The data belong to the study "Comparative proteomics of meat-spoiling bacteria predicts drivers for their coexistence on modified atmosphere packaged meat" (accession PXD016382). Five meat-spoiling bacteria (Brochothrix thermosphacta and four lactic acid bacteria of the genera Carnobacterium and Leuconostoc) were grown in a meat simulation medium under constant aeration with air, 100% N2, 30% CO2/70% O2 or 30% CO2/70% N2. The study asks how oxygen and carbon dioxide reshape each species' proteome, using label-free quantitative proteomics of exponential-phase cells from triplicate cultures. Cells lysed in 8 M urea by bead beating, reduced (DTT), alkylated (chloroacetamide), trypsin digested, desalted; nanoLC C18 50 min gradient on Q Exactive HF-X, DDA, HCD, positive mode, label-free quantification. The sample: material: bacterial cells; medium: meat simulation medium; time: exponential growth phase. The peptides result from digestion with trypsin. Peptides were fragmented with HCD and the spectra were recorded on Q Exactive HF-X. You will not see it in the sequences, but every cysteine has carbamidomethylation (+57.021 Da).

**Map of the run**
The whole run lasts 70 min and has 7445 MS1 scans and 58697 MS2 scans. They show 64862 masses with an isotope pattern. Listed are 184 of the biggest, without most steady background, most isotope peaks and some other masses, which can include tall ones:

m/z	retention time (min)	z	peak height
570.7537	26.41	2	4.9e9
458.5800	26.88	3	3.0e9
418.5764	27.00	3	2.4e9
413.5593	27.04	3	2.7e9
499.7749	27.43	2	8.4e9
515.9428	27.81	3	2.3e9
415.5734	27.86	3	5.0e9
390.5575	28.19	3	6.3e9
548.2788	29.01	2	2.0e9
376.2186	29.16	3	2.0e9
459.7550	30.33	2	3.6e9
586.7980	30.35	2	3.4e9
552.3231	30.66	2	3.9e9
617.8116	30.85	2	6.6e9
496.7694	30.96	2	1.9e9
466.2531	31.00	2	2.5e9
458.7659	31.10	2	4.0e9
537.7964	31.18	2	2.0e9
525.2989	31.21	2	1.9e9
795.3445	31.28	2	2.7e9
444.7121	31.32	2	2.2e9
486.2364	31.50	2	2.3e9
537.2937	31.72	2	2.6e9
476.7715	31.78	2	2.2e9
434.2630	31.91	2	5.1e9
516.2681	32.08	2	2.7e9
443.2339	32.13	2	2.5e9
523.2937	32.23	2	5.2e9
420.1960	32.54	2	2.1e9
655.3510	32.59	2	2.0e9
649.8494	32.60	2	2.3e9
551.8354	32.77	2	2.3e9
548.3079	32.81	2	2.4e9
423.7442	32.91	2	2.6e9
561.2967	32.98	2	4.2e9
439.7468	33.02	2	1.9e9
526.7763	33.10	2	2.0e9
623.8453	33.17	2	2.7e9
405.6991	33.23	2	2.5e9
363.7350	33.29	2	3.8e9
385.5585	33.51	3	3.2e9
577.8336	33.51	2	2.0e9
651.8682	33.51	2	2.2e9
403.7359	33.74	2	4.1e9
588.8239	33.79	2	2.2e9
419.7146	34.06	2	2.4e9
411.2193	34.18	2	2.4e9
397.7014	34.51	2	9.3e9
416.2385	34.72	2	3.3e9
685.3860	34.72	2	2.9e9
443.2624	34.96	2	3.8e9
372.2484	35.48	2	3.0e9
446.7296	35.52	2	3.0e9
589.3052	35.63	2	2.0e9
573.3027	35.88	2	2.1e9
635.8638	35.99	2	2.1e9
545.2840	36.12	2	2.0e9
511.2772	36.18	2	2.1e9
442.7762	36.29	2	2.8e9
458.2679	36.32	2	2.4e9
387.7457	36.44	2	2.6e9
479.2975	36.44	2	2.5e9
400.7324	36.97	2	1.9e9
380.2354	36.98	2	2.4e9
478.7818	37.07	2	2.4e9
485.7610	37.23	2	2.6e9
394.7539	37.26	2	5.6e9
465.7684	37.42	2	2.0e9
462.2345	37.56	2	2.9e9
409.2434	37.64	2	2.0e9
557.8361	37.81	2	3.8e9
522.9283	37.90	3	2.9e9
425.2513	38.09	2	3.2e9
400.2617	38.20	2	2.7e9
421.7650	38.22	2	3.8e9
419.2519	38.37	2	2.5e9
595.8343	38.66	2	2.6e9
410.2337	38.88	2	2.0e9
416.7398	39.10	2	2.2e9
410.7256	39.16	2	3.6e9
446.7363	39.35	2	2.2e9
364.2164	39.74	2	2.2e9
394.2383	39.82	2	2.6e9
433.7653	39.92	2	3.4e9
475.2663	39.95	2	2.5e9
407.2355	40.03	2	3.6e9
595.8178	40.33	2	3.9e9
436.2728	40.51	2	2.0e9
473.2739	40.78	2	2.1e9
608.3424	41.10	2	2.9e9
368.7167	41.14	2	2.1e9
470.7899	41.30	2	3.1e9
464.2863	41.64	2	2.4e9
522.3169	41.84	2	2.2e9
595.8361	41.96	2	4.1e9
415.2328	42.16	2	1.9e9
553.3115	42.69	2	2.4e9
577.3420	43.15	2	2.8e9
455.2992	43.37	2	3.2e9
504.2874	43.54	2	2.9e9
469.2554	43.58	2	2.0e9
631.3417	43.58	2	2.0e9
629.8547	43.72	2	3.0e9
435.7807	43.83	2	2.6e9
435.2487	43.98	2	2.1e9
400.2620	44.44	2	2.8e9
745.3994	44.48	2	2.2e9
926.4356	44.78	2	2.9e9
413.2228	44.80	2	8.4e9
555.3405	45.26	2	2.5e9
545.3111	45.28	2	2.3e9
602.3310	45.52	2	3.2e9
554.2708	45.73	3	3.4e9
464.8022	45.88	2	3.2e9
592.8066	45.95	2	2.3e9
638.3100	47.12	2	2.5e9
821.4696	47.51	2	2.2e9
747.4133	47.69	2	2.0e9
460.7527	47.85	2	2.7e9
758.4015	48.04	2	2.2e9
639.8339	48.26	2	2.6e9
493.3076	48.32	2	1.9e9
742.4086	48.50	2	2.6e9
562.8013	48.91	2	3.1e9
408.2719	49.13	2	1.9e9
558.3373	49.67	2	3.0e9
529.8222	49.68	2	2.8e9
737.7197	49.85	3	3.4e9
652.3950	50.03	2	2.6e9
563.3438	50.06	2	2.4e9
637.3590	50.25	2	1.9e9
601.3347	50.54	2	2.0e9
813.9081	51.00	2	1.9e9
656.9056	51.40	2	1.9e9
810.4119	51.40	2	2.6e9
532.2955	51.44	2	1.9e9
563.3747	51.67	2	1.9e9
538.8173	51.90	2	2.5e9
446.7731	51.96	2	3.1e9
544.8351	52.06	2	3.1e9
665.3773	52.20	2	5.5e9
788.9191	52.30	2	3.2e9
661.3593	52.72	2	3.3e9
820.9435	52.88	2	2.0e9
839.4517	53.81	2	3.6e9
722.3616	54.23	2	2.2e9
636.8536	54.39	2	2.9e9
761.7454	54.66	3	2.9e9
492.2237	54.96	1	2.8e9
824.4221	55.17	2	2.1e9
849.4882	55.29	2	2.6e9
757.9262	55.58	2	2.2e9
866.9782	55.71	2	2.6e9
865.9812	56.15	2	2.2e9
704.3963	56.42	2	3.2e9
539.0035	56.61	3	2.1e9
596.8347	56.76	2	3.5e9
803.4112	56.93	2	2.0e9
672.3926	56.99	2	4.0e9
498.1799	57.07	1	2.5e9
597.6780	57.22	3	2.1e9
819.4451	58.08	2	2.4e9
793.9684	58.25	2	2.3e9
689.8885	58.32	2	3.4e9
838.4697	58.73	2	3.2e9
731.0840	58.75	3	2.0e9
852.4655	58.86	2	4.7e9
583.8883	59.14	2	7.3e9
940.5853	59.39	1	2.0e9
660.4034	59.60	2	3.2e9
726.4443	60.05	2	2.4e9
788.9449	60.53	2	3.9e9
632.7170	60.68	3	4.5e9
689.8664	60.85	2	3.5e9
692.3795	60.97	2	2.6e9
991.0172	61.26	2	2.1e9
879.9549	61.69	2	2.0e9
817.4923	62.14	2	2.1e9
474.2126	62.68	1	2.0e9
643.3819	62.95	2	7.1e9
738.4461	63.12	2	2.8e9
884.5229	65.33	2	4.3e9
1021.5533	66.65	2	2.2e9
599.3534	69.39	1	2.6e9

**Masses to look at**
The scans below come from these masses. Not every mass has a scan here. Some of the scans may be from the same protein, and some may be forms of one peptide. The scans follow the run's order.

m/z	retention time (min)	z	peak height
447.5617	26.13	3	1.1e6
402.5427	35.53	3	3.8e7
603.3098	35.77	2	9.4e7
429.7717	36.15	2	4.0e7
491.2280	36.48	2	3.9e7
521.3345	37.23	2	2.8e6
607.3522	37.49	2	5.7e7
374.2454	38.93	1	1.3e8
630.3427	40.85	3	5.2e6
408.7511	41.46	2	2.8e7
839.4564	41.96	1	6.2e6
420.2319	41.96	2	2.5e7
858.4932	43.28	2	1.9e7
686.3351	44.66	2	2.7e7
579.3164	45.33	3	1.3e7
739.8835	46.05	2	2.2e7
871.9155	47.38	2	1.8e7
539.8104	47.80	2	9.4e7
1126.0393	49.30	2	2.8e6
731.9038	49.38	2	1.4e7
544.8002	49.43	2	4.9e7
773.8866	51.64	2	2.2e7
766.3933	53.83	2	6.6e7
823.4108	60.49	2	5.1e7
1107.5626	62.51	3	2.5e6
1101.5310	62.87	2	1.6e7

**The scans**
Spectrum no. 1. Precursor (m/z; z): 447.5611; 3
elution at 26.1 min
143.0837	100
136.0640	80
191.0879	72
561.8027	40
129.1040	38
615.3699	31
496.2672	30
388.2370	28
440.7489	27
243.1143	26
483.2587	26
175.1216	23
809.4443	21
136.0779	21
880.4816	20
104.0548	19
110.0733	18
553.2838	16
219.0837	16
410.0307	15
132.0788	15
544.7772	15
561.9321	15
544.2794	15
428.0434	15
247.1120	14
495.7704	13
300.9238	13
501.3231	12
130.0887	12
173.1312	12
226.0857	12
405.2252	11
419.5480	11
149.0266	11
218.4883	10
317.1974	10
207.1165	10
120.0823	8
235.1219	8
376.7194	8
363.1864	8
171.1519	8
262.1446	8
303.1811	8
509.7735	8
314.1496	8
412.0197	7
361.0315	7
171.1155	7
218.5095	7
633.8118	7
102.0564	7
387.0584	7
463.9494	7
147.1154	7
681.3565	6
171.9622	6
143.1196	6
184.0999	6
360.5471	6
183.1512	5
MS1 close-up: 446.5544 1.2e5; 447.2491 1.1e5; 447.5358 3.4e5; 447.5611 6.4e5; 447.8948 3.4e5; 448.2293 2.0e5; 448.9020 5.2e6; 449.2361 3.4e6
Best match: SMNQAGHNIAAAR - secure
From: Peptidase M16 (CNY62_03405, A0A1D2KBB4)
Labelled peaks: 104.0548 (imm. M); 110.0733 (imm. H); 175.1216 (y1); 191.0879 (a2); 219.0837 (b2); 314.1496 (internal NQA); 317.1974 (y3); 376.7194 (y7^2+); 388.2370 (y4); 405.2252 (y8^2+); 440.7489 (y9^2+); 496.2672 (y10-NH3^2+); 501.3231 (y5); 553.2838 (y11-NH3^2+); 561.8027 (y11^2+); 615.3699 (y6); 809.4443 (y8); 880.4816 (y9)

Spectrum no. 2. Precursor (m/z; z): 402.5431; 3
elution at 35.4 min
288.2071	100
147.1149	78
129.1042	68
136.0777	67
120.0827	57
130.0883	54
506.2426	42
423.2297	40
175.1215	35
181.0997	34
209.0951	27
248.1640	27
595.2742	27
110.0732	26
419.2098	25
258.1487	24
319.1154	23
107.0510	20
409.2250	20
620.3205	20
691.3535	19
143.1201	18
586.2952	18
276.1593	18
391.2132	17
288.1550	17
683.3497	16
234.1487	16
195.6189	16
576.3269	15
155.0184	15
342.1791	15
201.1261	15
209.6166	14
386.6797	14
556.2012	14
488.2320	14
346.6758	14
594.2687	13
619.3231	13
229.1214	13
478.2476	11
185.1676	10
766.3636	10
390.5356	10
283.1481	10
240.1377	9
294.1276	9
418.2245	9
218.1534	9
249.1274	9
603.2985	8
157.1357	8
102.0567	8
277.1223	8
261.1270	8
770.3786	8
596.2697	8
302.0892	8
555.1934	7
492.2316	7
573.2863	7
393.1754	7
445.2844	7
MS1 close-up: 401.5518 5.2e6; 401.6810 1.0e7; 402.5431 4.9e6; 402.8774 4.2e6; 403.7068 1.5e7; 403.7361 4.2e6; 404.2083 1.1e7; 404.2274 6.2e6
Best match: QGLHSPYFEK - secure
From: Peptidase M16 (CNY62_03405, A0A1D2KBB4)
Labelled peaks: 102.0567 (imm. E); 110.0732 (imm. H); 120.0827 (imm. F); 129.1042 (y1-H2O); 130.0883 (y1-NH3); 136.0777 (imm. Y); 147.1149 (y1); 209.6166 (b4-H2O^2+); 249.1274 (internal FE-CO); 258.1487 (y2-H2O); 261.1270 (internal PY); 276.1593 (y2); 277.1223 (internal FE); 342.1791 (y5^2+); 418.2245 (b4-H2O); 419.2098 (b4-NH3); 423.2297 (y3); 506.2426 (b5-NH3); 586.2952 (y4); 603.2985 (b6-NH3); 620.3205 (b6); 683.3497 (y5); 766.3636 (b7-NH3); 770.3786 (y6)

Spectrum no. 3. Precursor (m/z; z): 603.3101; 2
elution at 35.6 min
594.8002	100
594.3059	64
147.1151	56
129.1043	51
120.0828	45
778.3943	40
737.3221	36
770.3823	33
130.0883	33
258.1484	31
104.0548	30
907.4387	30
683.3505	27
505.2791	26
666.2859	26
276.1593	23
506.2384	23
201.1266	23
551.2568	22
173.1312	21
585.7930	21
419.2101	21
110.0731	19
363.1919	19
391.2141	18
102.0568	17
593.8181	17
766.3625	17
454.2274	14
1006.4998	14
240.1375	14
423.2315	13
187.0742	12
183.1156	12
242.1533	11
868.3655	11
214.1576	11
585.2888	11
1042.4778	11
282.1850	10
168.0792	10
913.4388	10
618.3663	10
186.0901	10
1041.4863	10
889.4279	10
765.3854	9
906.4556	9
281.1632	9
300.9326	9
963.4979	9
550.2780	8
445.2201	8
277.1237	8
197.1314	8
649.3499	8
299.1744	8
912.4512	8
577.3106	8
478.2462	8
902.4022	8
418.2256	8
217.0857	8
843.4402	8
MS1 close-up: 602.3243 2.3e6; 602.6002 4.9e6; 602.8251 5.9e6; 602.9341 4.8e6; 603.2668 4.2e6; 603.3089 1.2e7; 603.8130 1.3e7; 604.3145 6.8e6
Same neutral mass as scan 2, at another charge and at about the same time. The peaks in common include that scan's y1, y2, y3, y5 and y6.
Best match: QGLHSPYFEK - secure
From: Peptidase M16 (CNY62_03405, A0A1D2KBB4)
Labelled peaks: 102.0568 (imm. E); 110.0731 (imm. H); 120.0828 (imm. F); 129.1043 (y1-H2O); 130.0883 (y1-NH3); 147.1151 (y1); 168.0792 (b2-H2O); 186.0901 (b2); 258.1484 (y2-H2O); 276.1593 (y2); 277.1237 (internal FE); 281.1632 (b3-H2O); 299.1744 (b3); 418.2256 (b4-H2O); 419.2101 (b4-NH3); 423.2315 (y3); 445.2201 (y7-H2O^2+); 454.2274 (y7^2+); 506.2384 (b5-NH3); 594.3059 (p-H2O^2+); 594.8002 (p-NH3^2+); 683.3505 (y5); 765.3854 (b7-H2O); 766.3625 (b7-NH3); 770.3823 (y6); 889.4279 (y7-H2O); 907.4387 (y7); 912.4512 (b8-H2O); 913.4388 (b8-NH3); 1041.4863 (b9-H2O); 1042.4778 (b9-NH3)

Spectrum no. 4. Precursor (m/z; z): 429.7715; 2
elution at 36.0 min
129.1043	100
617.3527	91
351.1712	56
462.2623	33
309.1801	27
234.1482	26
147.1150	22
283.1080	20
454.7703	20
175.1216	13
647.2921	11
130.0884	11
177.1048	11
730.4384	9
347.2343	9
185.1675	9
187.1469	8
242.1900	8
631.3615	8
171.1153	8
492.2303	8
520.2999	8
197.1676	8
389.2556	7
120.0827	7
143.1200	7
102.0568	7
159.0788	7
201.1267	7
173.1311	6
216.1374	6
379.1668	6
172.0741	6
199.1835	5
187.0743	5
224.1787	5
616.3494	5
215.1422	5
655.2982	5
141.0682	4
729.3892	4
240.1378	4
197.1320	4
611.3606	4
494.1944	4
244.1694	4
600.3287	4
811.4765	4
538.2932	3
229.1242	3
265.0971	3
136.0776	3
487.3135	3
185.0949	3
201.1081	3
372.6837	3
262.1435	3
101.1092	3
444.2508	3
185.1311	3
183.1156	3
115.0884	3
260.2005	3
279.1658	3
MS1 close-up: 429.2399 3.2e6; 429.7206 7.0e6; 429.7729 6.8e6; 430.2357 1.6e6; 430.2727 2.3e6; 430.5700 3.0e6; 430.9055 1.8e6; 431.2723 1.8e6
Best match: KLPMLTR - probable
From: Peptidase M16 (CNY62_03405, A0A1D2KBB4)
Labelled peaks: 101.1092 (a1); 175.1216 (y1); 224.1787 (b2-H2O); 242.1900 (b2); 309.1801 (y5^2+); 389.2556 (y3); 520.2999 (y4); 600.3287 (y5-NH3); 617.3527 (y5); 730.4384 (y6)

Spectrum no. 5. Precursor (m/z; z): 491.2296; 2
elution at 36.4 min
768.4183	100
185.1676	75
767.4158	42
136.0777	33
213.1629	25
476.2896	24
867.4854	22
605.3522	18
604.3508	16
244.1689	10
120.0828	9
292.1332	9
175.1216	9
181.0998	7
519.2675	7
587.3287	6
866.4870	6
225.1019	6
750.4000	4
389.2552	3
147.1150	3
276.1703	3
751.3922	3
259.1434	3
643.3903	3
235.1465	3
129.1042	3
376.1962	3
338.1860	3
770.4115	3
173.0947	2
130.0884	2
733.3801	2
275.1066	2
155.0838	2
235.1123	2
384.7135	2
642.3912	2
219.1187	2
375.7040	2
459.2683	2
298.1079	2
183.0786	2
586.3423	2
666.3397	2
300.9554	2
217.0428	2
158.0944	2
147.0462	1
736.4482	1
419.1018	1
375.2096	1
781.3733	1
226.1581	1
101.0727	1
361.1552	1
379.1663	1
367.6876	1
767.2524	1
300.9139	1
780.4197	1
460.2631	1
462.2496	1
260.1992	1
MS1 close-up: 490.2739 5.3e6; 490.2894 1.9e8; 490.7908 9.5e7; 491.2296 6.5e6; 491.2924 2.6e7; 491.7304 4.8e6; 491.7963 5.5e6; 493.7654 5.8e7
Best match: EADFGSMPK - probable
From: Peptidase M16 (CNY62_03405, A0A1D2KBB4)
Labelled peaks: 120.0828 (imm. F); 129.1042 (y1-H2O); 130.0884 (y1-NH3); 147.1150 (y1); 173.0947 (a2); 183.0786 (b2-H2O); 226.1581 (y2-H2O); 244.1689 (y2); 298.1079 (b3-H2O); 375.2096 (y3); 462.2496 (y4); 519.2675 (y5); 666.3397 (y6); 781.3733 (y7)

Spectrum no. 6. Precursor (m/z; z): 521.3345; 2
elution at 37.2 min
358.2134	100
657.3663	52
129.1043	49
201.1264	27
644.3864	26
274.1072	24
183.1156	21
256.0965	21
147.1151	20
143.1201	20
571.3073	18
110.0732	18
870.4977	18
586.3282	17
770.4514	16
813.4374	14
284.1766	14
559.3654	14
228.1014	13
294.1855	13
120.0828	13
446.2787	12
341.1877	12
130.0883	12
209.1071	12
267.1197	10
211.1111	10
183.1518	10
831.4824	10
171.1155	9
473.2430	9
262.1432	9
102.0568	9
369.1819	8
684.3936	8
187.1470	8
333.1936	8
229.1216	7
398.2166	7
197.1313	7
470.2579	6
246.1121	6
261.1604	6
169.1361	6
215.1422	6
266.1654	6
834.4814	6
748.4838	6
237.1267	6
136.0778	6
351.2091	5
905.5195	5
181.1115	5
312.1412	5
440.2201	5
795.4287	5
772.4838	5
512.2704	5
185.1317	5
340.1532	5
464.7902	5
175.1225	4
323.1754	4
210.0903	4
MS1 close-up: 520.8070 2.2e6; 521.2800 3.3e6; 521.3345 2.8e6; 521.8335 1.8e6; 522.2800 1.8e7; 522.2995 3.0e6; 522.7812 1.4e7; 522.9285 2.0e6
Best match: LGVKPGPVFK - secure
From: Ribonuclease Z (rnz, A0A1D2LRT5)
Labelled peaks: 120.0828 (imm. F); 129.1043 (y1-H2O); 130.0883 (y1-NH3); 143.1201 (a2); 147.1151 (y1); 171.1155 (b2); 294.1855 (y2); 464.7902 (y9^2+); 644.3864 (y6); 748.4838 (b8); 772.4838 (y7)
Looks chimeric with: DGTIAIDPGGK (2+, m/z 522.28): 261.1604 (y3); 274.1072 (b3); 358.2134 (y4); 473.2430 (y5); 586.3282 (y6); 657.3663 (y7); 770.4514 (y8)

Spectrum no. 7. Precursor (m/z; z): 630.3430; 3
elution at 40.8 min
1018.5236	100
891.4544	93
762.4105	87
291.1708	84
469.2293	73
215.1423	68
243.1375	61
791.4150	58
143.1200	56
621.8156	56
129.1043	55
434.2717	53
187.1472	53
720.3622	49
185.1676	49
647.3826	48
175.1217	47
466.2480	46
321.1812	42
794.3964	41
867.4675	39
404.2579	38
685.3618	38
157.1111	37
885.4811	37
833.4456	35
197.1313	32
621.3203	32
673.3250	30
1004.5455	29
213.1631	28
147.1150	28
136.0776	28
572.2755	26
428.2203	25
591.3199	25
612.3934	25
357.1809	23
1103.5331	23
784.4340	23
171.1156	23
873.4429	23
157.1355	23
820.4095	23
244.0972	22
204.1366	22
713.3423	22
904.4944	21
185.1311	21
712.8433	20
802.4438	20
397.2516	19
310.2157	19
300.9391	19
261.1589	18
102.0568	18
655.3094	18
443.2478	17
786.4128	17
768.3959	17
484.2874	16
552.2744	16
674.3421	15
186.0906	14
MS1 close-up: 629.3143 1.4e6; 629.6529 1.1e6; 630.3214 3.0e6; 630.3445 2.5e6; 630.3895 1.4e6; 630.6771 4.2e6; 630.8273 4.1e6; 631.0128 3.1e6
Best match: VIKDGGDVTLEDGSVISGK - secure
From: Ribonuclease Z (rnz, A0A1D2LRT5)
Labelled peaks: 102.0568 (imm. E); 129.1043 (y1-H2O); 147.1150 (y1); 185.1676 (a2); 204.1366 (y2); 213.1631 (b2); 291.1708 (y3); 404.2579 (y4); 443.2478 (b9^2+); 647.3826 (y7); 685.3618 (b7); 762.4105 (y8); 784.4340 (b8); 791.4150 (b16-NH3^2+); 867.4675 (b9-H2O); 873.4429 (y9-H2O); 885.4811 (b9); 891.4544 (y9); 1004.5455 (y10)
Looks chimeric with: RPPDLPDYMR (2+, m/z 630.32): 175.1217 (y1); 466.2480 (b4); 469.2293 (y3); 794.3964 (y6); 1103.5331 (y9)

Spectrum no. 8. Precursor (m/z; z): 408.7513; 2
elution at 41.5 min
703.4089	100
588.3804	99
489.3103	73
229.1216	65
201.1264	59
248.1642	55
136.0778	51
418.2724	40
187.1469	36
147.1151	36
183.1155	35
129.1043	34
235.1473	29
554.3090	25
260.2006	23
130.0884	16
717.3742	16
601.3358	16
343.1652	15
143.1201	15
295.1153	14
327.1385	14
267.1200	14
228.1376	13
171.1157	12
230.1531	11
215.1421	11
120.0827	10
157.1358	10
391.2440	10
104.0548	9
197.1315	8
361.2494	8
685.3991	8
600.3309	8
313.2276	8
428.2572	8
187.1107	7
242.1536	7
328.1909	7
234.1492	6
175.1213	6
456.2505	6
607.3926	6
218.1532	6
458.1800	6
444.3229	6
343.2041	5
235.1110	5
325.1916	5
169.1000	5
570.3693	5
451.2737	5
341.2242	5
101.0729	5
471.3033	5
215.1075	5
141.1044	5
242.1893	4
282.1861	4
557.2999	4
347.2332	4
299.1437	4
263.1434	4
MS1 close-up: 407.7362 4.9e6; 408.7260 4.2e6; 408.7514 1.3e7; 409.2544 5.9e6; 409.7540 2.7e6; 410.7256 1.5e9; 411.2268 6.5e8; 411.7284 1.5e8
Best match: LDVAGLTK - secure
From: Ribonuclease Z (rnz, A0A1D2LRT5)
Labelled peaks: 129.1043 (y1-H2O); 130.0884 (y1-NH3); 143.1201 (internal VA-CO); 147.1151 (y1); 171.1157 (internal VA); 187.1107 (internal DV-CO); 187.1469 (internal LT-CO); 197.1315 (internal LT-H2O); 201.1264 (a2); 215.1075 (internal DV); 215.1421 (internal LT); 228.1376 (internal VAG); 229.1216 (b2); 230.1531 (y2-H2O); 242.1536 (internal AGL); 248.1642 (y2); 328.1909 (b3); 341.2242 (internal VAGL); 343.1652 (internal DVAG); 343.2041 (y7-H2O^2+); 361.2494 (y3); 418.2724 (y4); 428.2572 (a5); 456.2505 (b5); 471.3033 (y5-H2O); 489.3103 (y5); 570.3693 (y6-H2O); 588.3804 (y6); 685.3991 (y7-H2O); 703.4089 (y7)

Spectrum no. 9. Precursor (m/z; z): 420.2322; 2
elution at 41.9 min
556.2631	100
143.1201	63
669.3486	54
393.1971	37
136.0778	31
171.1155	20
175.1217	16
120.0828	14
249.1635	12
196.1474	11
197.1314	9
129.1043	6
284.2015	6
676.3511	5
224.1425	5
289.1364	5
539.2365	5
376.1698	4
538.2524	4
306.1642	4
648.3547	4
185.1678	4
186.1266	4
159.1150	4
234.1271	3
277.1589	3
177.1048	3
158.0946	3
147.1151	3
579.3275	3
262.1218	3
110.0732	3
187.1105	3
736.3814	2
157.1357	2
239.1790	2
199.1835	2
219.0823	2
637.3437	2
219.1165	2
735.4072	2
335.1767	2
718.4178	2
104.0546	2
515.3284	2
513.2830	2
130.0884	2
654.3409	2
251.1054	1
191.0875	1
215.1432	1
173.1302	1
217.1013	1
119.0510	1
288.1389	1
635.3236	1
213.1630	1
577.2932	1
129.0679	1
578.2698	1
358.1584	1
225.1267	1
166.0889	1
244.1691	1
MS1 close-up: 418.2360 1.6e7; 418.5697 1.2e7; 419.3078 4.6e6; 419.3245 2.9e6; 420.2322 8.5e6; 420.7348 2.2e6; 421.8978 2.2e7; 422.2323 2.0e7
Best match: GLIYSMR - probable
From: Peptidase M16 (CNY62_03405, A0A1D2KBB4)
Labelled peaks: 104.0546 (imm. M); 136.0778 (imm. Y); 143.1201 (a2); 158.0946 (y1-NH3); 171.1155 (b2); 175.1217 (y1); 191.0875 (internal SM-CO); 219.0823 (internal SM); 249.1635 (internal IY-CO); 251.1054 (internal YS); 277.1589 (internal IY); 284.2015 (b3); 289.1364 (y2-NH3); 306.1642 (y2); 335.1767 (y5^2+); 376.1698 (y3-NH3); 393.1971 (y3); 538.2524 (y4-H2O); 539.2365 (y4-NH3); 556.2631 (y4); 669.3486 (y5)

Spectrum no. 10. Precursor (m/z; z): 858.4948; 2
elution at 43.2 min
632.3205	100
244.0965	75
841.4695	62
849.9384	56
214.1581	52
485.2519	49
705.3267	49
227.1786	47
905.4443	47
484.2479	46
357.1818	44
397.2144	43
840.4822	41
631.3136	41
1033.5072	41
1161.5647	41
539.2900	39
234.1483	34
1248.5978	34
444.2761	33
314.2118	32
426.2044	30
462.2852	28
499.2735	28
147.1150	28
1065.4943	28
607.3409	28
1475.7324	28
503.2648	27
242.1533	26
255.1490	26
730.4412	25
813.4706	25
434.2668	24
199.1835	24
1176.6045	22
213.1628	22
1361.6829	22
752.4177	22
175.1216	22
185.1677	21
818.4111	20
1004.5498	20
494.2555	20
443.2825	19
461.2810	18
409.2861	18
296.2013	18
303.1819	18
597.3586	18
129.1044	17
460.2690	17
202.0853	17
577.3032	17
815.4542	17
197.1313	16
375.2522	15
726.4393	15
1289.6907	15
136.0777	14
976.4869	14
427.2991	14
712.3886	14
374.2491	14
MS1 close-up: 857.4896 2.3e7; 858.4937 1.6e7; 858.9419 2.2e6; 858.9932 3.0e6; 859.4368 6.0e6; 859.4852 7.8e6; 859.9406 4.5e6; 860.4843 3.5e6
Best match: IVTILGDTRPTDTSVK - secure
From: Ribonuclease Z (rnz, A0A1D2LRT5)
Labelled peaks: 129.1044 (y1-H2O); 147.1150 (y1); 185.1677 (a2); 213.1628 (b2); 296.2013 (b3-H2O); 314.2118 (b3); 409.2861 (b4-H2O); 427.2991 (b4); 434.2668 (y4); 752.4177 (y14^2+); 1004.5498 (y9); 1176.6045 (y11); 1289.6907 (y12)
Looks chimeric with: QISNLQQSISDAEQR (2+, m/z 858.94): 175.1216 (y1); 242.1533 (b2); 303.1819 (y2); 503.2648 (y4); 705.3267 (y6); 818.4111 (y7); 905.4443 (y8); 1033.5072 (y9); 1161.5647 (y10); 1475.7324 (y13)

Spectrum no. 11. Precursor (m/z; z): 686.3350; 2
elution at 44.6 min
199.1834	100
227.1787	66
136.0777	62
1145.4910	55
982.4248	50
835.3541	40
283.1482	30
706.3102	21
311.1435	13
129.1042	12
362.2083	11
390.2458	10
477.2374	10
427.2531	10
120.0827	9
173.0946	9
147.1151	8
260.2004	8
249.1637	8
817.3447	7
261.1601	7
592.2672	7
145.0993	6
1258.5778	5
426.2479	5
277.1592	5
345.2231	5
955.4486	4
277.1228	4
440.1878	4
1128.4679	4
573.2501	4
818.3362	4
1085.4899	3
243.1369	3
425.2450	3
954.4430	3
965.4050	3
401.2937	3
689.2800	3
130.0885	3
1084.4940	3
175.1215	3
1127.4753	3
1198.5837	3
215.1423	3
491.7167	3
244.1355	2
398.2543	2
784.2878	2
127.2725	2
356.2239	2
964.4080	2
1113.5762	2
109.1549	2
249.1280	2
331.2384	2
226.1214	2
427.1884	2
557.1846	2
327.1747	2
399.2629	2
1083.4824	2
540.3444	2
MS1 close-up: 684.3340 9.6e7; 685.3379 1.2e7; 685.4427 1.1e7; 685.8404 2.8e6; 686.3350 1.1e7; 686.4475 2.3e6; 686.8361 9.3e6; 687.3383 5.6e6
Best match: LLYFENDDTNK - secure
From: Peptidase M16 (CNY62_03405, A0A1D2KBB4)
Labelled peaks: 120.0827 (imm. F); 129.1042 (y1-H2O); 130.0885 (y1-NH3); 136.0777 (imm. Y); 147.1151 (y1); 199.1834 (a2); 227.1787 (b2); 244.1355 (y2-NH3); 249.1280 (internal FE-CO); 249.1637 (internal LY-CO); 261.1601 (y2); 277.1228 (internal FE); 277.1592 (internal LY); 283.1482 (internal YF-CO); 311.1435 (internal YF); 362.2083 (y3); 390.2458 (b3); 440.1878 (internal YFE); 477.2374 (y4); 491.7167 (y8^2+); 573.2501 (y9^2+); 592.2672 (y5); 689.2800 (y6-NH3); 706.3102 (y6); 817.3447 (y7-H2O); 818.3362 (y7-NH3); 835.3541 (y7); 964.4080 (y8-H2O); 965.4050 (y8-NH3); 982.4248 (y8); 1127.4753 (y9-H2O); 1128.4679 (y9-NH3); 1145.4910 (y9); 1258.5778 (y10)

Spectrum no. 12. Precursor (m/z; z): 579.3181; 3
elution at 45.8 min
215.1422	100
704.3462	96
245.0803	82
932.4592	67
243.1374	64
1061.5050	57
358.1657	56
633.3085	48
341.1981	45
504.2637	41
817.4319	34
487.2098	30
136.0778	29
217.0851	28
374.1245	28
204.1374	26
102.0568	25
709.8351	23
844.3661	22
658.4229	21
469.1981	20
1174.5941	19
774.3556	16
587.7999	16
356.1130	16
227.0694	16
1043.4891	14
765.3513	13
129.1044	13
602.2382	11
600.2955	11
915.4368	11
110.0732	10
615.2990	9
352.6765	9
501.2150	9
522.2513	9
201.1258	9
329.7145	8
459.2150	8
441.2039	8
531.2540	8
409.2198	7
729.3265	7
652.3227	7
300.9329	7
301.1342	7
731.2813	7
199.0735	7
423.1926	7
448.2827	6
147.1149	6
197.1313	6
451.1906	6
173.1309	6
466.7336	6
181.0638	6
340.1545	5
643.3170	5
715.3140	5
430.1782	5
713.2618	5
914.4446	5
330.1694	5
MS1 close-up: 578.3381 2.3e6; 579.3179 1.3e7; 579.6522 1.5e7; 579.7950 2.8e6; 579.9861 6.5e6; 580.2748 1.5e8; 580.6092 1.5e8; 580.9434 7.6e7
Best match: ADLKAEATDYPLSLTK - probable
From: Peptidase M16 (CNY62_03405, A0A1D2KBB4)
Labelled peaks: 102.0568 (imm. E); 129.1044 (y1-H2O); 136.0778 (imm. Y); 147.1149 (y1); 329.7145 (y6^2+); 448.2827 (y4); 531.2540 (b10-NH3^2+); 658.4229 (y6)

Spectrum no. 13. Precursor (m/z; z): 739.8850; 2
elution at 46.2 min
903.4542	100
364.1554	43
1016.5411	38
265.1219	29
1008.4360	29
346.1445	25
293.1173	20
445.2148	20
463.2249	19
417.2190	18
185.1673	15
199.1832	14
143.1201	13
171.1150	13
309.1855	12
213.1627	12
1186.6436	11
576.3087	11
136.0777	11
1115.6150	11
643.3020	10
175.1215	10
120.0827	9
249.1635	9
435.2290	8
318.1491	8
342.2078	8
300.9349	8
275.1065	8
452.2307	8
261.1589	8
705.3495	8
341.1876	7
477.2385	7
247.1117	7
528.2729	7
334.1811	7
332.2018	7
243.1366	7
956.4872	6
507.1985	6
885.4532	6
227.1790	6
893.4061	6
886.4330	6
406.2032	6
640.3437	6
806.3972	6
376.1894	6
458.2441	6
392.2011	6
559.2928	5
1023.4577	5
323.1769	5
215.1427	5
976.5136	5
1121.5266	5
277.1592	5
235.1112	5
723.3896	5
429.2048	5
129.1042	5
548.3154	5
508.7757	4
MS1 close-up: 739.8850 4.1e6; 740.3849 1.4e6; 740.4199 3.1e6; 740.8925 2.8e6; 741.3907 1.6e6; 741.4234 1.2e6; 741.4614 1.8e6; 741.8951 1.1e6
Best match: EYAVLPTESLDNK - secure
From: Peptidase M16 (CNY62_03405, A0A1D2KBB4)
Labelled peaks: 129.1042 (y1-H2O); 136.0777 (imm. Y); 143.1201 (internal AV-CO); 171.1150 (internal AV); 185.1673 (internal VL-CO); 213.1627 (internal VL); 235.1112 (internal YA); 261.1589 (y2); 265.1219 (a2); 275.1065 (b2-H2O); 293.1173 (b2); 334.1811 (internal YAV); 346.1445 (b3-H2O); 364.1554 (b3); 376.1894 (y3); 435.2290 (a4); 445.2148 (b4-H2O); 452.2307 (y8^2+); 463.2249 (b4); 508.7757 (y9^2+); 528.2729 (internal PTESL); 548.3154 (a5); 576.3087 (b5); 643.3020 (internal PTESLD); 705.3495 (y6); 806.3972 (y7); 885.4532 (b8-H2O); 886.4330 (y8-NH3); 903.4542 (b8); 1016.5411 (y9); 1115.6150 (y10); 1186.6436 (y11)

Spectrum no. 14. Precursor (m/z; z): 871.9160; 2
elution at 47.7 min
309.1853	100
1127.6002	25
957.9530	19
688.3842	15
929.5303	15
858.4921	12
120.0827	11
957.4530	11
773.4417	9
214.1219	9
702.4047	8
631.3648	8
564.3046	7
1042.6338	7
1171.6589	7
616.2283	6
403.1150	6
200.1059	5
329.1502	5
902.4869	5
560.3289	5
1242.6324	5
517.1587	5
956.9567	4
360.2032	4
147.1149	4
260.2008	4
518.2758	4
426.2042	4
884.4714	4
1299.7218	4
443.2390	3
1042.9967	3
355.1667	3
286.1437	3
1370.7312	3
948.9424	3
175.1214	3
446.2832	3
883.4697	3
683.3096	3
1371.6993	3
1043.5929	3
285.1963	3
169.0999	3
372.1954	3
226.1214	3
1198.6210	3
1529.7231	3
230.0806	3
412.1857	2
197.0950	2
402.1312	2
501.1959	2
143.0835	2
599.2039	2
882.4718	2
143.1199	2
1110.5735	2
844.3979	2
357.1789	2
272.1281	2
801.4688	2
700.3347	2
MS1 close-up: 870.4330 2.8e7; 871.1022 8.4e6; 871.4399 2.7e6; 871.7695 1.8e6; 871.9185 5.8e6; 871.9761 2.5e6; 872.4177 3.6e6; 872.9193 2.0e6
Best match: VNDGDDPQEAAANWIK - secure
From: Glycine/betaine ABC transporter (opuAC, A0A1D2K3G7)
Labelled peaks: 147.1149 (y1); 197.0950 (b2-NH3); 214.1219 (b2); 260.2008 (y2); 272.1281 (internal EAA); 329.1502 (b3); 355.1667 (internal PQE); 402.1312 (internal NDGD); 403.1150 (internal DGDD); 426.2042 (internal PQEA); 446.2832 (y3); 560.3289 (y4); 564.3046 (y10^2+); 599.2039 (b6-NH3); 616.2283 (b6); 631.3648 (y5); 702.4047 (y6); 773.4417 (y7); 884.4714 (y8-H2O); 902.4869 (y8); 1110.5735 (y10-NH3); 1127.6002 (y10); 1242.6324 (y11); 1529.7231 (y14)
Looks chimeric with: TGVNAQEIAGIGITNQR (2+, m/z 871.48): 175.1214 (y1); 372.1954 (b4); 518.2758 (y4); 688.3842 (y6); 700.3347 (b7); 801.4688 (y7); 858.4921 (y8); 929.5303 (y9); 1171.6589 (y11); 1299.7218 (y12)

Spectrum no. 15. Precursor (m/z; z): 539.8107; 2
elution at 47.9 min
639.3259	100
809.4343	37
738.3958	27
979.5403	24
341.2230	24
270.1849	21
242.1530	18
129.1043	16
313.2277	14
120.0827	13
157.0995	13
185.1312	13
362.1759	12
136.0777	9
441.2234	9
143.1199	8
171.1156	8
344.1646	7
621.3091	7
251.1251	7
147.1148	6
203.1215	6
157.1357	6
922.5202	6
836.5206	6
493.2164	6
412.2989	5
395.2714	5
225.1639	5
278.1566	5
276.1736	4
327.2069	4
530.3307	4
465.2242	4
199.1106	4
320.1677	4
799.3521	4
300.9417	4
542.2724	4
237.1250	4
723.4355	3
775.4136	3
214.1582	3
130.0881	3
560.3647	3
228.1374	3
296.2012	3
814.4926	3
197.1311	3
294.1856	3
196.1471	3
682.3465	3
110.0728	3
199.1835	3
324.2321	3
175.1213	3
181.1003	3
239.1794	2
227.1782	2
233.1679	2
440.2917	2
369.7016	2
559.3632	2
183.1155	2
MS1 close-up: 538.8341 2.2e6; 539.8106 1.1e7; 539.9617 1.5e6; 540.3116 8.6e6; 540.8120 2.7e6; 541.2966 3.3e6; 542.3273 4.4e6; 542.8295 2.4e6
Best match: VGLAVPTYMK - secure
From: Glycine/betaine ABC transporter (opuAC, A0A1D2K3G7)
Labelled peaks: 129.1043 (a2); 130.0881 (y1-NH3); 136.0777 (imm. Y); 143.1199 (internal GL-CO); 147.1148 (y1); 157.0995 (b2); 157.1357 (internal LA-CO); 171.1156 (internal GL); 181.1003 (internal PT-H2O); 185.1312 (internal LA); 197.1311 (internal VP); 199.1106 (internal PT); 242.1530 (internal GLA); 270.1849 (b3); 278.1566 (y2); 313.2277 (a4); 320.1677 (y5^2+); 341.2230 (b4); 344.1646 (internal PTY-H2O); 362.1759 (internal PTY); 369.7016 (y6^2+); 412.2989 (a5); 440.2917 (b5); 441.2234 (y3); 493.2164 (internal PTYM); 542.2724 (y4); 621.3091 (y5-H2O); 639.3259 (y5); 738.3958 (y6); 809.4343 (y7); 922.5202 (y8); 979.5403 (y9)

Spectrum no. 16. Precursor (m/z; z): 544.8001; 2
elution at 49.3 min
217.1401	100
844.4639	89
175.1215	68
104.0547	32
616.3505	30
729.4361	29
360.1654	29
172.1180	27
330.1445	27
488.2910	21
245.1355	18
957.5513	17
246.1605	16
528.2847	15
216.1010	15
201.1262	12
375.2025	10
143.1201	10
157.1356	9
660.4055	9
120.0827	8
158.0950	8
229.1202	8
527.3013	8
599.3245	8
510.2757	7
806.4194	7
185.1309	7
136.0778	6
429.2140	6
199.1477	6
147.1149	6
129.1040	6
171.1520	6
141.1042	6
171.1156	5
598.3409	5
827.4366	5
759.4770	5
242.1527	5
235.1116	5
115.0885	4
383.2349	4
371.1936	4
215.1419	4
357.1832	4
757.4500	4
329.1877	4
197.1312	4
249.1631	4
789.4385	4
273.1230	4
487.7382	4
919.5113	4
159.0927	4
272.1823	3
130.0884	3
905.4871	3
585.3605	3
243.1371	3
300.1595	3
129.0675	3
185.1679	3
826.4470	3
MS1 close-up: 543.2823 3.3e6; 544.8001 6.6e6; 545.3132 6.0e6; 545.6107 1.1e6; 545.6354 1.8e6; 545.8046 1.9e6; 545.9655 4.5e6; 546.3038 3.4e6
Best match: MLDLQLEAR - secure
From: Peptidase M16 (CNY62_03405, A0A1D2KBB4)
Labelled peaks: 104.0547 (imm. M); 158.0950 (y1-NH3); 175.1215 (y1); 201.1262 (internal LD-CO); 215.1419 (internal LE-CO); 217.1401 (a2); 229.1202 (internal LD); 242.1527 (internal LQ); 243.1371 (internal LE); 245.1355 (b2); 246.1605 (y2); 357.1832 (internal DLQ); 360.1654 (b3); 375.2025 (y3); 488.2910 (y4); 598.3409 (y5-H2O); 599.3245 (y5-NH3); 616.3505 (y5); 729.4361 (y6); 826.4470 (y7-H2O); 827.4366 (y7-NH3); 844.4639 (y7); 957.5513 (y8)

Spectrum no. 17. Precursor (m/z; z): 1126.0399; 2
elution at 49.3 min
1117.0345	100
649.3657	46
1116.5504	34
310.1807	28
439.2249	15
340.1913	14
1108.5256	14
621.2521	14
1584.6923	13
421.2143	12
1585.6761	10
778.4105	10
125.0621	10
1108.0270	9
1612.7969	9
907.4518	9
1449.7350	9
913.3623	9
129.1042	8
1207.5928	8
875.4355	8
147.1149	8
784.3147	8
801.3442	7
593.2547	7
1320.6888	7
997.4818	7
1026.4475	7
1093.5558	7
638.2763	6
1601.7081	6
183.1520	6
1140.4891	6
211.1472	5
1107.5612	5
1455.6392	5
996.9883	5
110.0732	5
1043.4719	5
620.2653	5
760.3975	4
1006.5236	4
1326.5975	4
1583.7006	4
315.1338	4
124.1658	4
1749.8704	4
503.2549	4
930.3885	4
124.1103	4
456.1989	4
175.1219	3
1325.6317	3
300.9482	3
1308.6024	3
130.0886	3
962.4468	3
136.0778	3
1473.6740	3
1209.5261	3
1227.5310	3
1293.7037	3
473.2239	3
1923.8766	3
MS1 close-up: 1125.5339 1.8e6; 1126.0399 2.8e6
Best match: QEGWHYELNSVEEPIEYK with an M+1 precursor - secure
From: Peptidase M16 (CNY62_03405, A0A1D2KBB4)
Labelled peaks: 110.0732 (imm. H); 129.1042 (y1-H2O); 130.0886 (y1-NH3); 136.0778 (imm. Y); 147.1149 (y1); 183.1520 (internal PI-CO); 211.1472 (internal PI); 310.1807 (y2); 315.1338 (b3); 340.1913 (internal EPI); 421.2143 (y3-H2O); 439.2249 (y3); 503.2549 (internal PIEY); 620.2653 (b5-H2O); 621.2521 (b5-NH3); 638.2763 (b5); 649.3657 (y5); 760.3975 (y6-H2O); 778.4105 (y6); 784.3147 (b6-NH3); 801.3442 (b6); 875.4355 (y14^2+); 907.4518 (y7); 913.3623 (b7-NH3); 930.3885 (b7); 996.9883 (y16^2+); 997.4818 (y16^2+ isotope); 1006.5236 (y8); 1026.4475 (b8-NH3); 1043.4719 (b8); 1093.5558 (y9); 1117.0345 (p-NH3^2+); 1140.4891 (b9-NH3); 1207.5928 (y10); 1227.5310 (b10-NH3); 1320.6888 (y11); 1326.5975 (b11-NH3); 1449.7350 (y12); 1455.6392 (b12-NH3); 1583.7006 (b13-H2O); 1584.6923 (b13-NH3); 1601.7081 (b13); 1612.7969 (y13); 1749.8704 (y14); 1923.8766 (b16-NH3)

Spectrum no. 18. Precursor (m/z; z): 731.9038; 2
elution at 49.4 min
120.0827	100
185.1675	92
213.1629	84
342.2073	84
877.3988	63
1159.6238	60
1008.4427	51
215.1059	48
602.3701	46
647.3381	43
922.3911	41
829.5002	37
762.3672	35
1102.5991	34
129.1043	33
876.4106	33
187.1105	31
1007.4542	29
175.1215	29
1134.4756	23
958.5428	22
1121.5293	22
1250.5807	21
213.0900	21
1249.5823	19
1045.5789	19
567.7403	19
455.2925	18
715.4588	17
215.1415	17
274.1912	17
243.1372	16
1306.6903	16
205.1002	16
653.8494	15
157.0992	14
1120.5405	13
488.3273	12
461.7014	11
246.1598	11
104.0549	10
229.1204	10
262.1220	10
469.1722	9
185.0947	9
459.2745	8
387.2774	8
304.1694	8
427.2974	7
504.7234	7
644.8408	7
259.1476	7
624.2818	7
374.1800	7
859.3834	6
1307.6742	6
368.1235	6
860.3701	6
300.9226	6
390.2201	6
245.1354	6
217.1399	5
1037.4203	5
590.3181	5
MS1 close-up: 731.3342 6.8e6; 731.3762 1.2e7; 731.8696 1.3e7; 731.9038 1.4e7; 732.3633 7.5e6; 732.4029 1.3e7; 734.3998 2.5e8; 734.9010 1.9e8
Best match: GVFGGSENINTIVR - probable
From: Glycine/betaine ABC transporter (opuAC, A0A1D2K3G7)
Labelled peaks: 120.0827 (imm. F); 129.1043 (a2); 157.0992 (b2); 175.1215 (y1); 262.1220 (internal FGG); 274.1912 (y2); 304.1694 (b3); 387.2774 (y3); 488.3273 (y4); 602.3701 (y5); 644.8408 (y12-H2O^2+); 653.8494 (y12^2+); 715.4588 (y6); 829.5002 (y7); 958.5428 (y8); 1045.5789 (y9); 1102.5991 (y10); 1159.6238 (y11); 1306.6903 (y12)

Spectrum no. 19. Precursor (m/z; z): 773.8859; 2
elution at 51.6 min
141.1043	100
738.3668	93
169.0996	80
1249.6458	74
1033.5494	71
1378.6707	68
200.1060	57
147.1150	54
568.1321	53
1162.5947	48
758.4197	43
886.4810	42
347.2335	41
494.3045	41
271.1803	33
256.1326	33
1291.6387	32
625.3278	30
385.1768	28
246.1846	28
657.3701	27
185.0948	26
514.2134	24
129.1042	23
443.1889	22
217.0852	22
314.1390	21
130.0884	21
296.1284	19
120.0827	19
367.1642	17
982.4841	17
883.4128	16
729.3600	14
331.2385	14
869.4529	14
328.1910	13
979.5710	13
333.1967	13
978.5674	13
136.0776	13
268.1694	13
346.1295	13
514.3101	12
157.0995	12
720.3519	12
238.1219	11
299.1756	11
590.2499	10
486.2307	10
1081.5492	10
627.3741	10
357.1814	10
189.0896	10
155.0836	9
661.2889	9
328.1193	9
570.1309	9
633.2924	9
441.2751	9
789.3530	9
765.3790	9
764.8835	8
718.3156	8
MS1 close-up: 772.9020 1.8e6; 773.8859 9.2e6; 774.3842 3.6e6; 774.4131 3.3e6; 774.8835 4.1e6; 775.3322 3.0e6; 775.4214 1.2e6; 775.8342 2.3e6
Best match: APSEEFQTYFTVK - secure
From: Peptidase M16 (CNY62_03405, A0A1D2KBB4)
Labelled peaks: 120.0827 (imm. F); 129.1042 (y1-H2O); 130.0884 (y1-NH3); 136.0776 (imm. Y); 141.1043 (a2); 147.1150 (y1); 157.0995 (internal PS-CO); 169.0996 (b2); 185.0948 (internal PS); 189.0896 (internal SE-CO); 217.0852 (internal SE); 238.1219 (b3-H2O); 246.1846 (y2); 256.1326 (b3); 296.1284 (internal PSE-H2O); 314.1390 (internal PSE); 328.1193 (internal SEE-H2O); 346.1295 (internal SEE); 347.2335 (y3); 357.1814 (a4); 367.1642 (b4-H2O); 385.1768 (b4); 494.3045 (y4); 590.2499 (internal PSEEF); 633.2924 (a6); 657.3701 (y5); 661.2889 (b6); 718.3156 (internal PSEEFQ); 729.3600 (y12-H2O^2+); 738.3668 (y12^2+); 758.4197 (y6); 764.8835 (p-H2O^2+); 765.3790 (p-NH3^2+); 789.3530 (b7); 869.4529 (y7-NH3); 886.4810 (y7); 1033.5494 (y8); 1162.5947 (y9); 1291.6387 (y10); 1378.6707 (y11)

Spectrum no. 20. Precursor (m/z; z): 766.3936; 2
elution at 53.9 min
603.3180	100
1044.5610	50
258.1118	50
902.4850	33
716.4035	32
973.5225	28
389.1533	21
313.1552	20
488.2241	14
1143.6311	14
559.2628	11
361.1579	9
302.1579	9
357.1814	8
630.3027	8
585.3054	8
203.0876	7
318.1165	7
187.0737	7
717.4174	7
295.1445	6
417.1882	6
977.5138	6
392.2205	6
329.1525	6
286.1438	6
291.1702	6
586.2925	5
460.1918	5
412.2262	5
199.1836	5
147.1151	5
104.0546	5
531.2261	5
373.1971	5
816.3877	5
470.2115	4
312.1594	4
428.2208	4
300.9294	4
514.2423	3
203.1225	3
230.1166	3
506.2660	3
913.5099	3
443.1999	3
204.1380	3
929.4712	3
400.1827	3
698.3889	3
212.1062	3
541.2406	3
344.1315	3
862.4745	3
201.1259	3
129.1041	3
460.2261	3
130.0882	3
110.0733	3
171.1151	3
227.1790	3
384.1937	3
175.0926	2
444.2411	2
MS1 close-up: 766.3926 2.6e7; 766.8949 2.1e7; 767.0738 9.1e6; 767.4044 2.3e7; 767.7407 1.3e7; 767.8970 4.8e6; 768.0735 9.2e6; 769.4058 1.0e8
Best match: ADAMVAAWLPNTSGK - secure
From: Glycine/betaine ABC transporter (opuAC, A0A1D2K3G7)
Labelled peaks: 104.0546 (imm. M); 129.1041 (y1-H2O); 130.0882 (y1-NH3); 147.1151 (y1); 171.1151 (internal VA); 175.0926 (internal AM-CO); 187.0737 (b2); 203.0876 (internal AM); 204.1380 (y2); 212.1062 (internal PN); 230.1166 (a3); 258.1118 (b3); 291.1702 (y3); 295.1445 (internal PNT-H2O); 302.1579 (internal AMV); 313.1552 (internal PNT); 318.1165 (internal DAM); 361.1579 (a4); 373.1971 (internal AMVA); 389.1533 (b4); 392.2205 (y4); 417.1882 (internal DAMV); 460.2261 (a5); 470.2115 (b5-H2O); 488.2241 (b5); 506.2660 (y5); 559.2628 (b6); 585.3054 (y6-H2O); 586.2925 (y6-NH3); 603.3180 (y6); 630.3027 (b7); 698.3889 (y7-H2O); 716.4035 (y7); 816.3877 (b8); 902.4850 (y8); 929.4712 (b9); 973.5225 (y9); 1044.5610 (y10); 1143.6311 (y11)

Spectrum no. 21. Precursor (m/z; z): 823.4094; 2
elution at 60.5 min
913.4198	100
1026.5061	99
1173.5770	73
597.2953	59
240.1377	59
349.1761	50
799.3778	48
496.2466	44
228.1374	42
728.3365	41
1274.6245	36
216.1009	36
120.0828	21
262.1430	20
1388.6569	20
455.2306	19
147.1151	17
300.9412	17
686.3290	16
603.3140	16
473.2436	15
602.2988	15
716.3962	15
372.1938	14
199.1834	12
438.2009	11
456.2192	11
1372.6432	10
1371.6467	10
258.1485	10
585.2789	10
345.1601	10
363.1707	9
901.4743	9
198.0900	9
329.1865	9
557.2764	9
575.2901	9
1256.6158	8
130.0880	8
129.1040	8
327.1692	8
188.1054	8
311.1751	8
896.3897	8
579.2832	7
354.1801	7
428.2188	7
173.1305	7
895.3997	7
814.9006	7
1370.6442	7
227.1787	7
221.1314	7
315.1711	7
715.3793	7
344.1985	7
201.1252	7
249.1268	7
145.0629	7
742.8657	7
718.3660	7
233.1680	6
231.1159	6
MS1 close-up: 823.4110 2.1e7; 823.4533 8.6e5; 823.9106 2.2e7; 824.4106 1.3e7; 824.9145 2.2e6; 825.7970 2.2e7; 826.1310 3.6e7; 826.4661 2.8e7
Best match: GSLNTFLNAMTFSDK - secure
From: Peptidase M16 (CNY62_03405, A0A1D2KBB4)
Labelled peaks: 120.0828 (imm. F); 129.1040 (y1-H2O); 130.0880 (y1-NH3); 145.0629 (b2); 147.1151 (y1); 173.1305 (internal SL-CO); 188.1054 (internal NT-CO); 198.0900 (internal NT-H2O); 201.1252 (internal SL); 216.1009 (internal NT); 221.1314 (internal TF-CO); 228.1374 (internal LN); 231.1159 (internal TF-H2O); 240.1377 (b3-H2O); 249.1268 (internal TF); 258.1485 (b3); 262.1430 (y2); 311.1751 (internal LNT-H2O); 315.1711 (internal SLN); 329.1865 (internal LNT); 344.1985 (a4); 345.1601 (internal NTF-H2O); 349.1761 (y3); 354.1801 (b4-H2O); 363.1707 (internal NTF); 372.1938 (b4); 455.2306 (b5-H2O); 456.2192 (b5-NH3); 473.2436 (b5); 496.2466 (y4); 579.2832 (y5-H2O); 597.2953 (y5); 602.2988 (b6-H2O); 686.3290 (y12-NH3^2+); 728.3365 (y6); 742.8657 (y13-NH3^2+); 799.3778 (y7); 814.9006 (p-NH3^2+); 896.3897 (y8-NH3); 913.4198 (y8); 1026.5061 (y9); 1173.5770 (y10); 1256.6158 (y11-H2O); 1274.6245 (y11); 1371.6467 (y12-NH3); 1372.6432 (y12-NH3 isotope)

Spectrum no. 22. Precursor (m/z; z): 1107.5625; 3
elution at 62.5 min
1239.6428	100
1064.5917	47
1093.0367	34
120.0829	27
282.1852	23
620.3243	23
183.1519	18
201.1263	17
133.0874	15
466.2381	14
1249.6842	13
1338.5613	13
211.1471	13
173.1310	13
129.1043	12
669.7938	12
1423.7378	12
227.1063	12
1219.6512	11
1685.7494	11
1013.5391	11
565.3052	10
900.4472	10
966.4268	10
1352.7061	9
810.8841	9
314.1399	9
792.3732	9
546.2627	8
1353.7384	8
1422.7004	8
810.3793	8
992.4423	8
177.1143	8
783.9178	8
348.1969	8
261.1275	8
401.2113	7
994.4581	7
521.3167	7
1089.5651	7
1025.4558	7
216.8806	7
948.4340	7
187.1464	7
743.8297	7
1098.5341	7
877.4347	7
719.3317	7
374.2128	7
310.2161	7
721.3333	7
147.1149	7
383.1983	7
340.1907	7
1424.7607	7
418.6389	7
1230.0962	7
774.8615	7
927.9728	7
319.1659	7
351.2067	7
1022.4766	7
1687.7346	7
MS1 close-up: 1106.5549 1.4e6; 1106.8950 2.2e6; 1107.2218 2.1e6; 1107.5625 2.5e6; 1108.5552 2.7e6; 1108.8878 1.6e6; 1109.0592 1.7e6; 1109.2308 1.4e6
Best match: SLFPDTPYRYESGGDPIAIPELTYDQFVK with an M+2 precursor - probable
From: Peptidase M16 (CNY62_03405, A0A1D2KBB4)
Labelled peaks: 120.0829 (imm. F); 129.1043 (y1-H2O); 147.1149 (y1); 173.1310 (a2); 201.1263 (b2); 282.1852 (internal PIA); 314.1399 (internal PDT); 340.1907 (internal IPE); 348.1969 (b3); 383.1983 (internal GDPI); 521.3167 (y4); 620.3243 (y10^2+); 719.3317 (internal PELTYD); 900.4472 (y7); 948.4340 (b17^2+); 1013.5391 (y8); 1239.6428 (y10); 1352.7061 (y11); 1423.7378 (y12); 1685.7494 (b15)

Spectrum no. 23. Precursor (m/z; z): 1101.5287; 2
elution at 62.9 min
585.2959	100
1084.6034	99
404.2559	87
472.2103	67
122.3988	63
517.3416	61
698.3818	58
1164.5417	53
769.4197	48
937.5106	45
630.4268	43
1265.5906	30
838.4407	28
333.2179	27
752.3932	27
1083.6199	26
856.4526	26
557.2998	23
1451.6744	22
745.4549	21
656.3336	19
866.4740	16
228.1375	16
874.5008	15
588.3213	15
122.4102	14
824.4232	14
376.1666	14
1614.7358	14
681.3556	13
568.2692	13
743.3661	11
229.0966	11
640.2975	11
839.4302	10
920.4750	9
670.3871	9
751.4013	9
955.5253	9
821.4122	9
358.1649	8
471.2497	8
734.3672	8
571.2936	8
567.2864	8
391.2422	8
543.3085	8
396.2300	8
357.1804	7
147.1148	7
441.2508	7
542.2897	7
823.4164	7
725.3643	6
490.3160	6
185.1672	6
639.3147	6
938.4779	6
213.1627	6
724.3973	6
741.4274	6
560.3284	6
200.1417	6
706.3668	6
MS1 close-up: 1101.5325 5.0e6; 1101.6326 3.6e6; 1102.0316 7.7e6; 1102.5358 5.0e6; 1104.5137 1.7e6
Best match: VLNNFYWTPEDMSDVMLK - probable
From: Glycine/betaine ABC transporter (opuAC, A0A1D2K3G7)
Labelled peaks: 147.1148 (y1); 185.1672 (a2); 213.1627 (b2); 391.2422 (y3); 441.2508 (b4); 490.3160 (y4); 560.3284 (a5); 571.2936 (b5-NH3); 588.3213 (b5); 734.3672 (b6-NH3); 823.4164 (y7); 1164.5417 (y10); 1265.5906 (y11); 1451.6744 (y12); 1614.7358 (y13)

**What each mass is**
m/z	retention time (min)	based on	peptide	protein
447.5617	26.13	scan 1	SMNQAGHNIAAAR	Peptidase M16 (A0A1D2KBB4)
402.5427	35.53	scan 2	QGLHSPYFEK	Peptidase M16 (A0A1D2KBB4)
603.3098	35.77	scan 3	QGLHSPYFEK	Peptidase M16 (A0A1D2KBB4)
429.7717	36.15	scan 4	KLPMLTR	Peptidase M16 (A0A1D2KBB4)
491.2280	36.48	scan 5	EADFGSMPK	Peptidase M16 (A0A1D2KBB4)
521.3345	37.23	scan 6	LGVKPGPVFK	rnz
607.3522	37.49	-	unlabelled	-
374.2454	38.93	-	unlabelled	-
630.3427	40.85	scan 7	VIKDGGDVTLEDGSVISGK	rnz
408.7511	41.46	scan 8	LDVAGLTK	rnz
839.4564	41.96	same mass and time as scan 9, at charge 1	GLIYSMR	Peptidase M16 (A0A1D2KBB4)
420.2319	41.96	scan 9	GLIYSMR	Peptidase M16 (A0A1D2KBB4)
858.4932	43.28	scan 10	IVTILGDTRPTDTSVK	rnz
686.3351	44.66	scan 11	LLYFENDDTNK	Peptidase M16 (A0A1D2KBB4)
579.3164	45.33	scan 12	ADLKAEATDYPLSLTK	Peptidase M16 (A0A1D2KBB4)
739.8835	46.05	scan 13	EYAVLPTESLDNK	Peptidase M16 (A0A1D2KBB4)
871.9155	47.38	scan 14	VNDGDDPQEAAANWIK	opuAC
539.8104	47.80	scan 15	VGLAVPTYMK	opuAC
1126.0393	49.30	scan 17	QEGWHYELNSVEEPIEYK with an M+1 precursor	Peptidase M16 (A0A1D2KBB4)
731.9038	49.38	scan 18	GVFGGSENINTIVR	opuAC
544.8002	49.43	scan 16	MLDLQLEAR	Peptidase M16 (A0A1D2KBB4)
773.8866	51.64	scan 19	APSEEFQTYFTVK	Peptidase M16 (A0A1D2KBB4)
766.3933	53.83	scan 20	ADAMVAAWLPNTSGK	opuAC
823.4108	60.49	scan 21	GSLNTFLNAMTFSDK	Peptidase M16 (A0A1D2KBB4)
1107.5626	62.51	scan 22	SLFPDTPYRYESGGDPIAIPELTYDQFVK with an M+2 precursor	Peptidase M16 (A0A1D2KBB4)
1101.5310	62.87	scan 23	VLNNFYWTPEDMSDVMLK	opuAC

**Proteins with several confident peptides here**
- Scans 1, 2, 3, 4, 5, 9, 11, 12, 13, 16, 17, 19, 21 and 22: 13 peptides of Peptidase M16 (CNY62_03405, A0A1D2KBB4). These scans cover residues 1-9, 40-50, 93-107, 145-162, 187-215, 275-287, 398-413, 439-448, 520-542, 620-632 and 676-688 of its 974 residues.
- Scans 6, 7, 8 and 10: 4 peptides of Ribonuclease Z (rnz, A0A1D2LRT5). These scans cover residues 158-194 and 205-220 of its 308 residues.
- Scans 14, 15, 18, 20 and 23: 5 peptides of Glycine/betaine ABC transporter (opuAC, A0A1D2K3G7). These scans cover residues 115-128, 141-174, 242-256 and 277-286 of its 297 residues.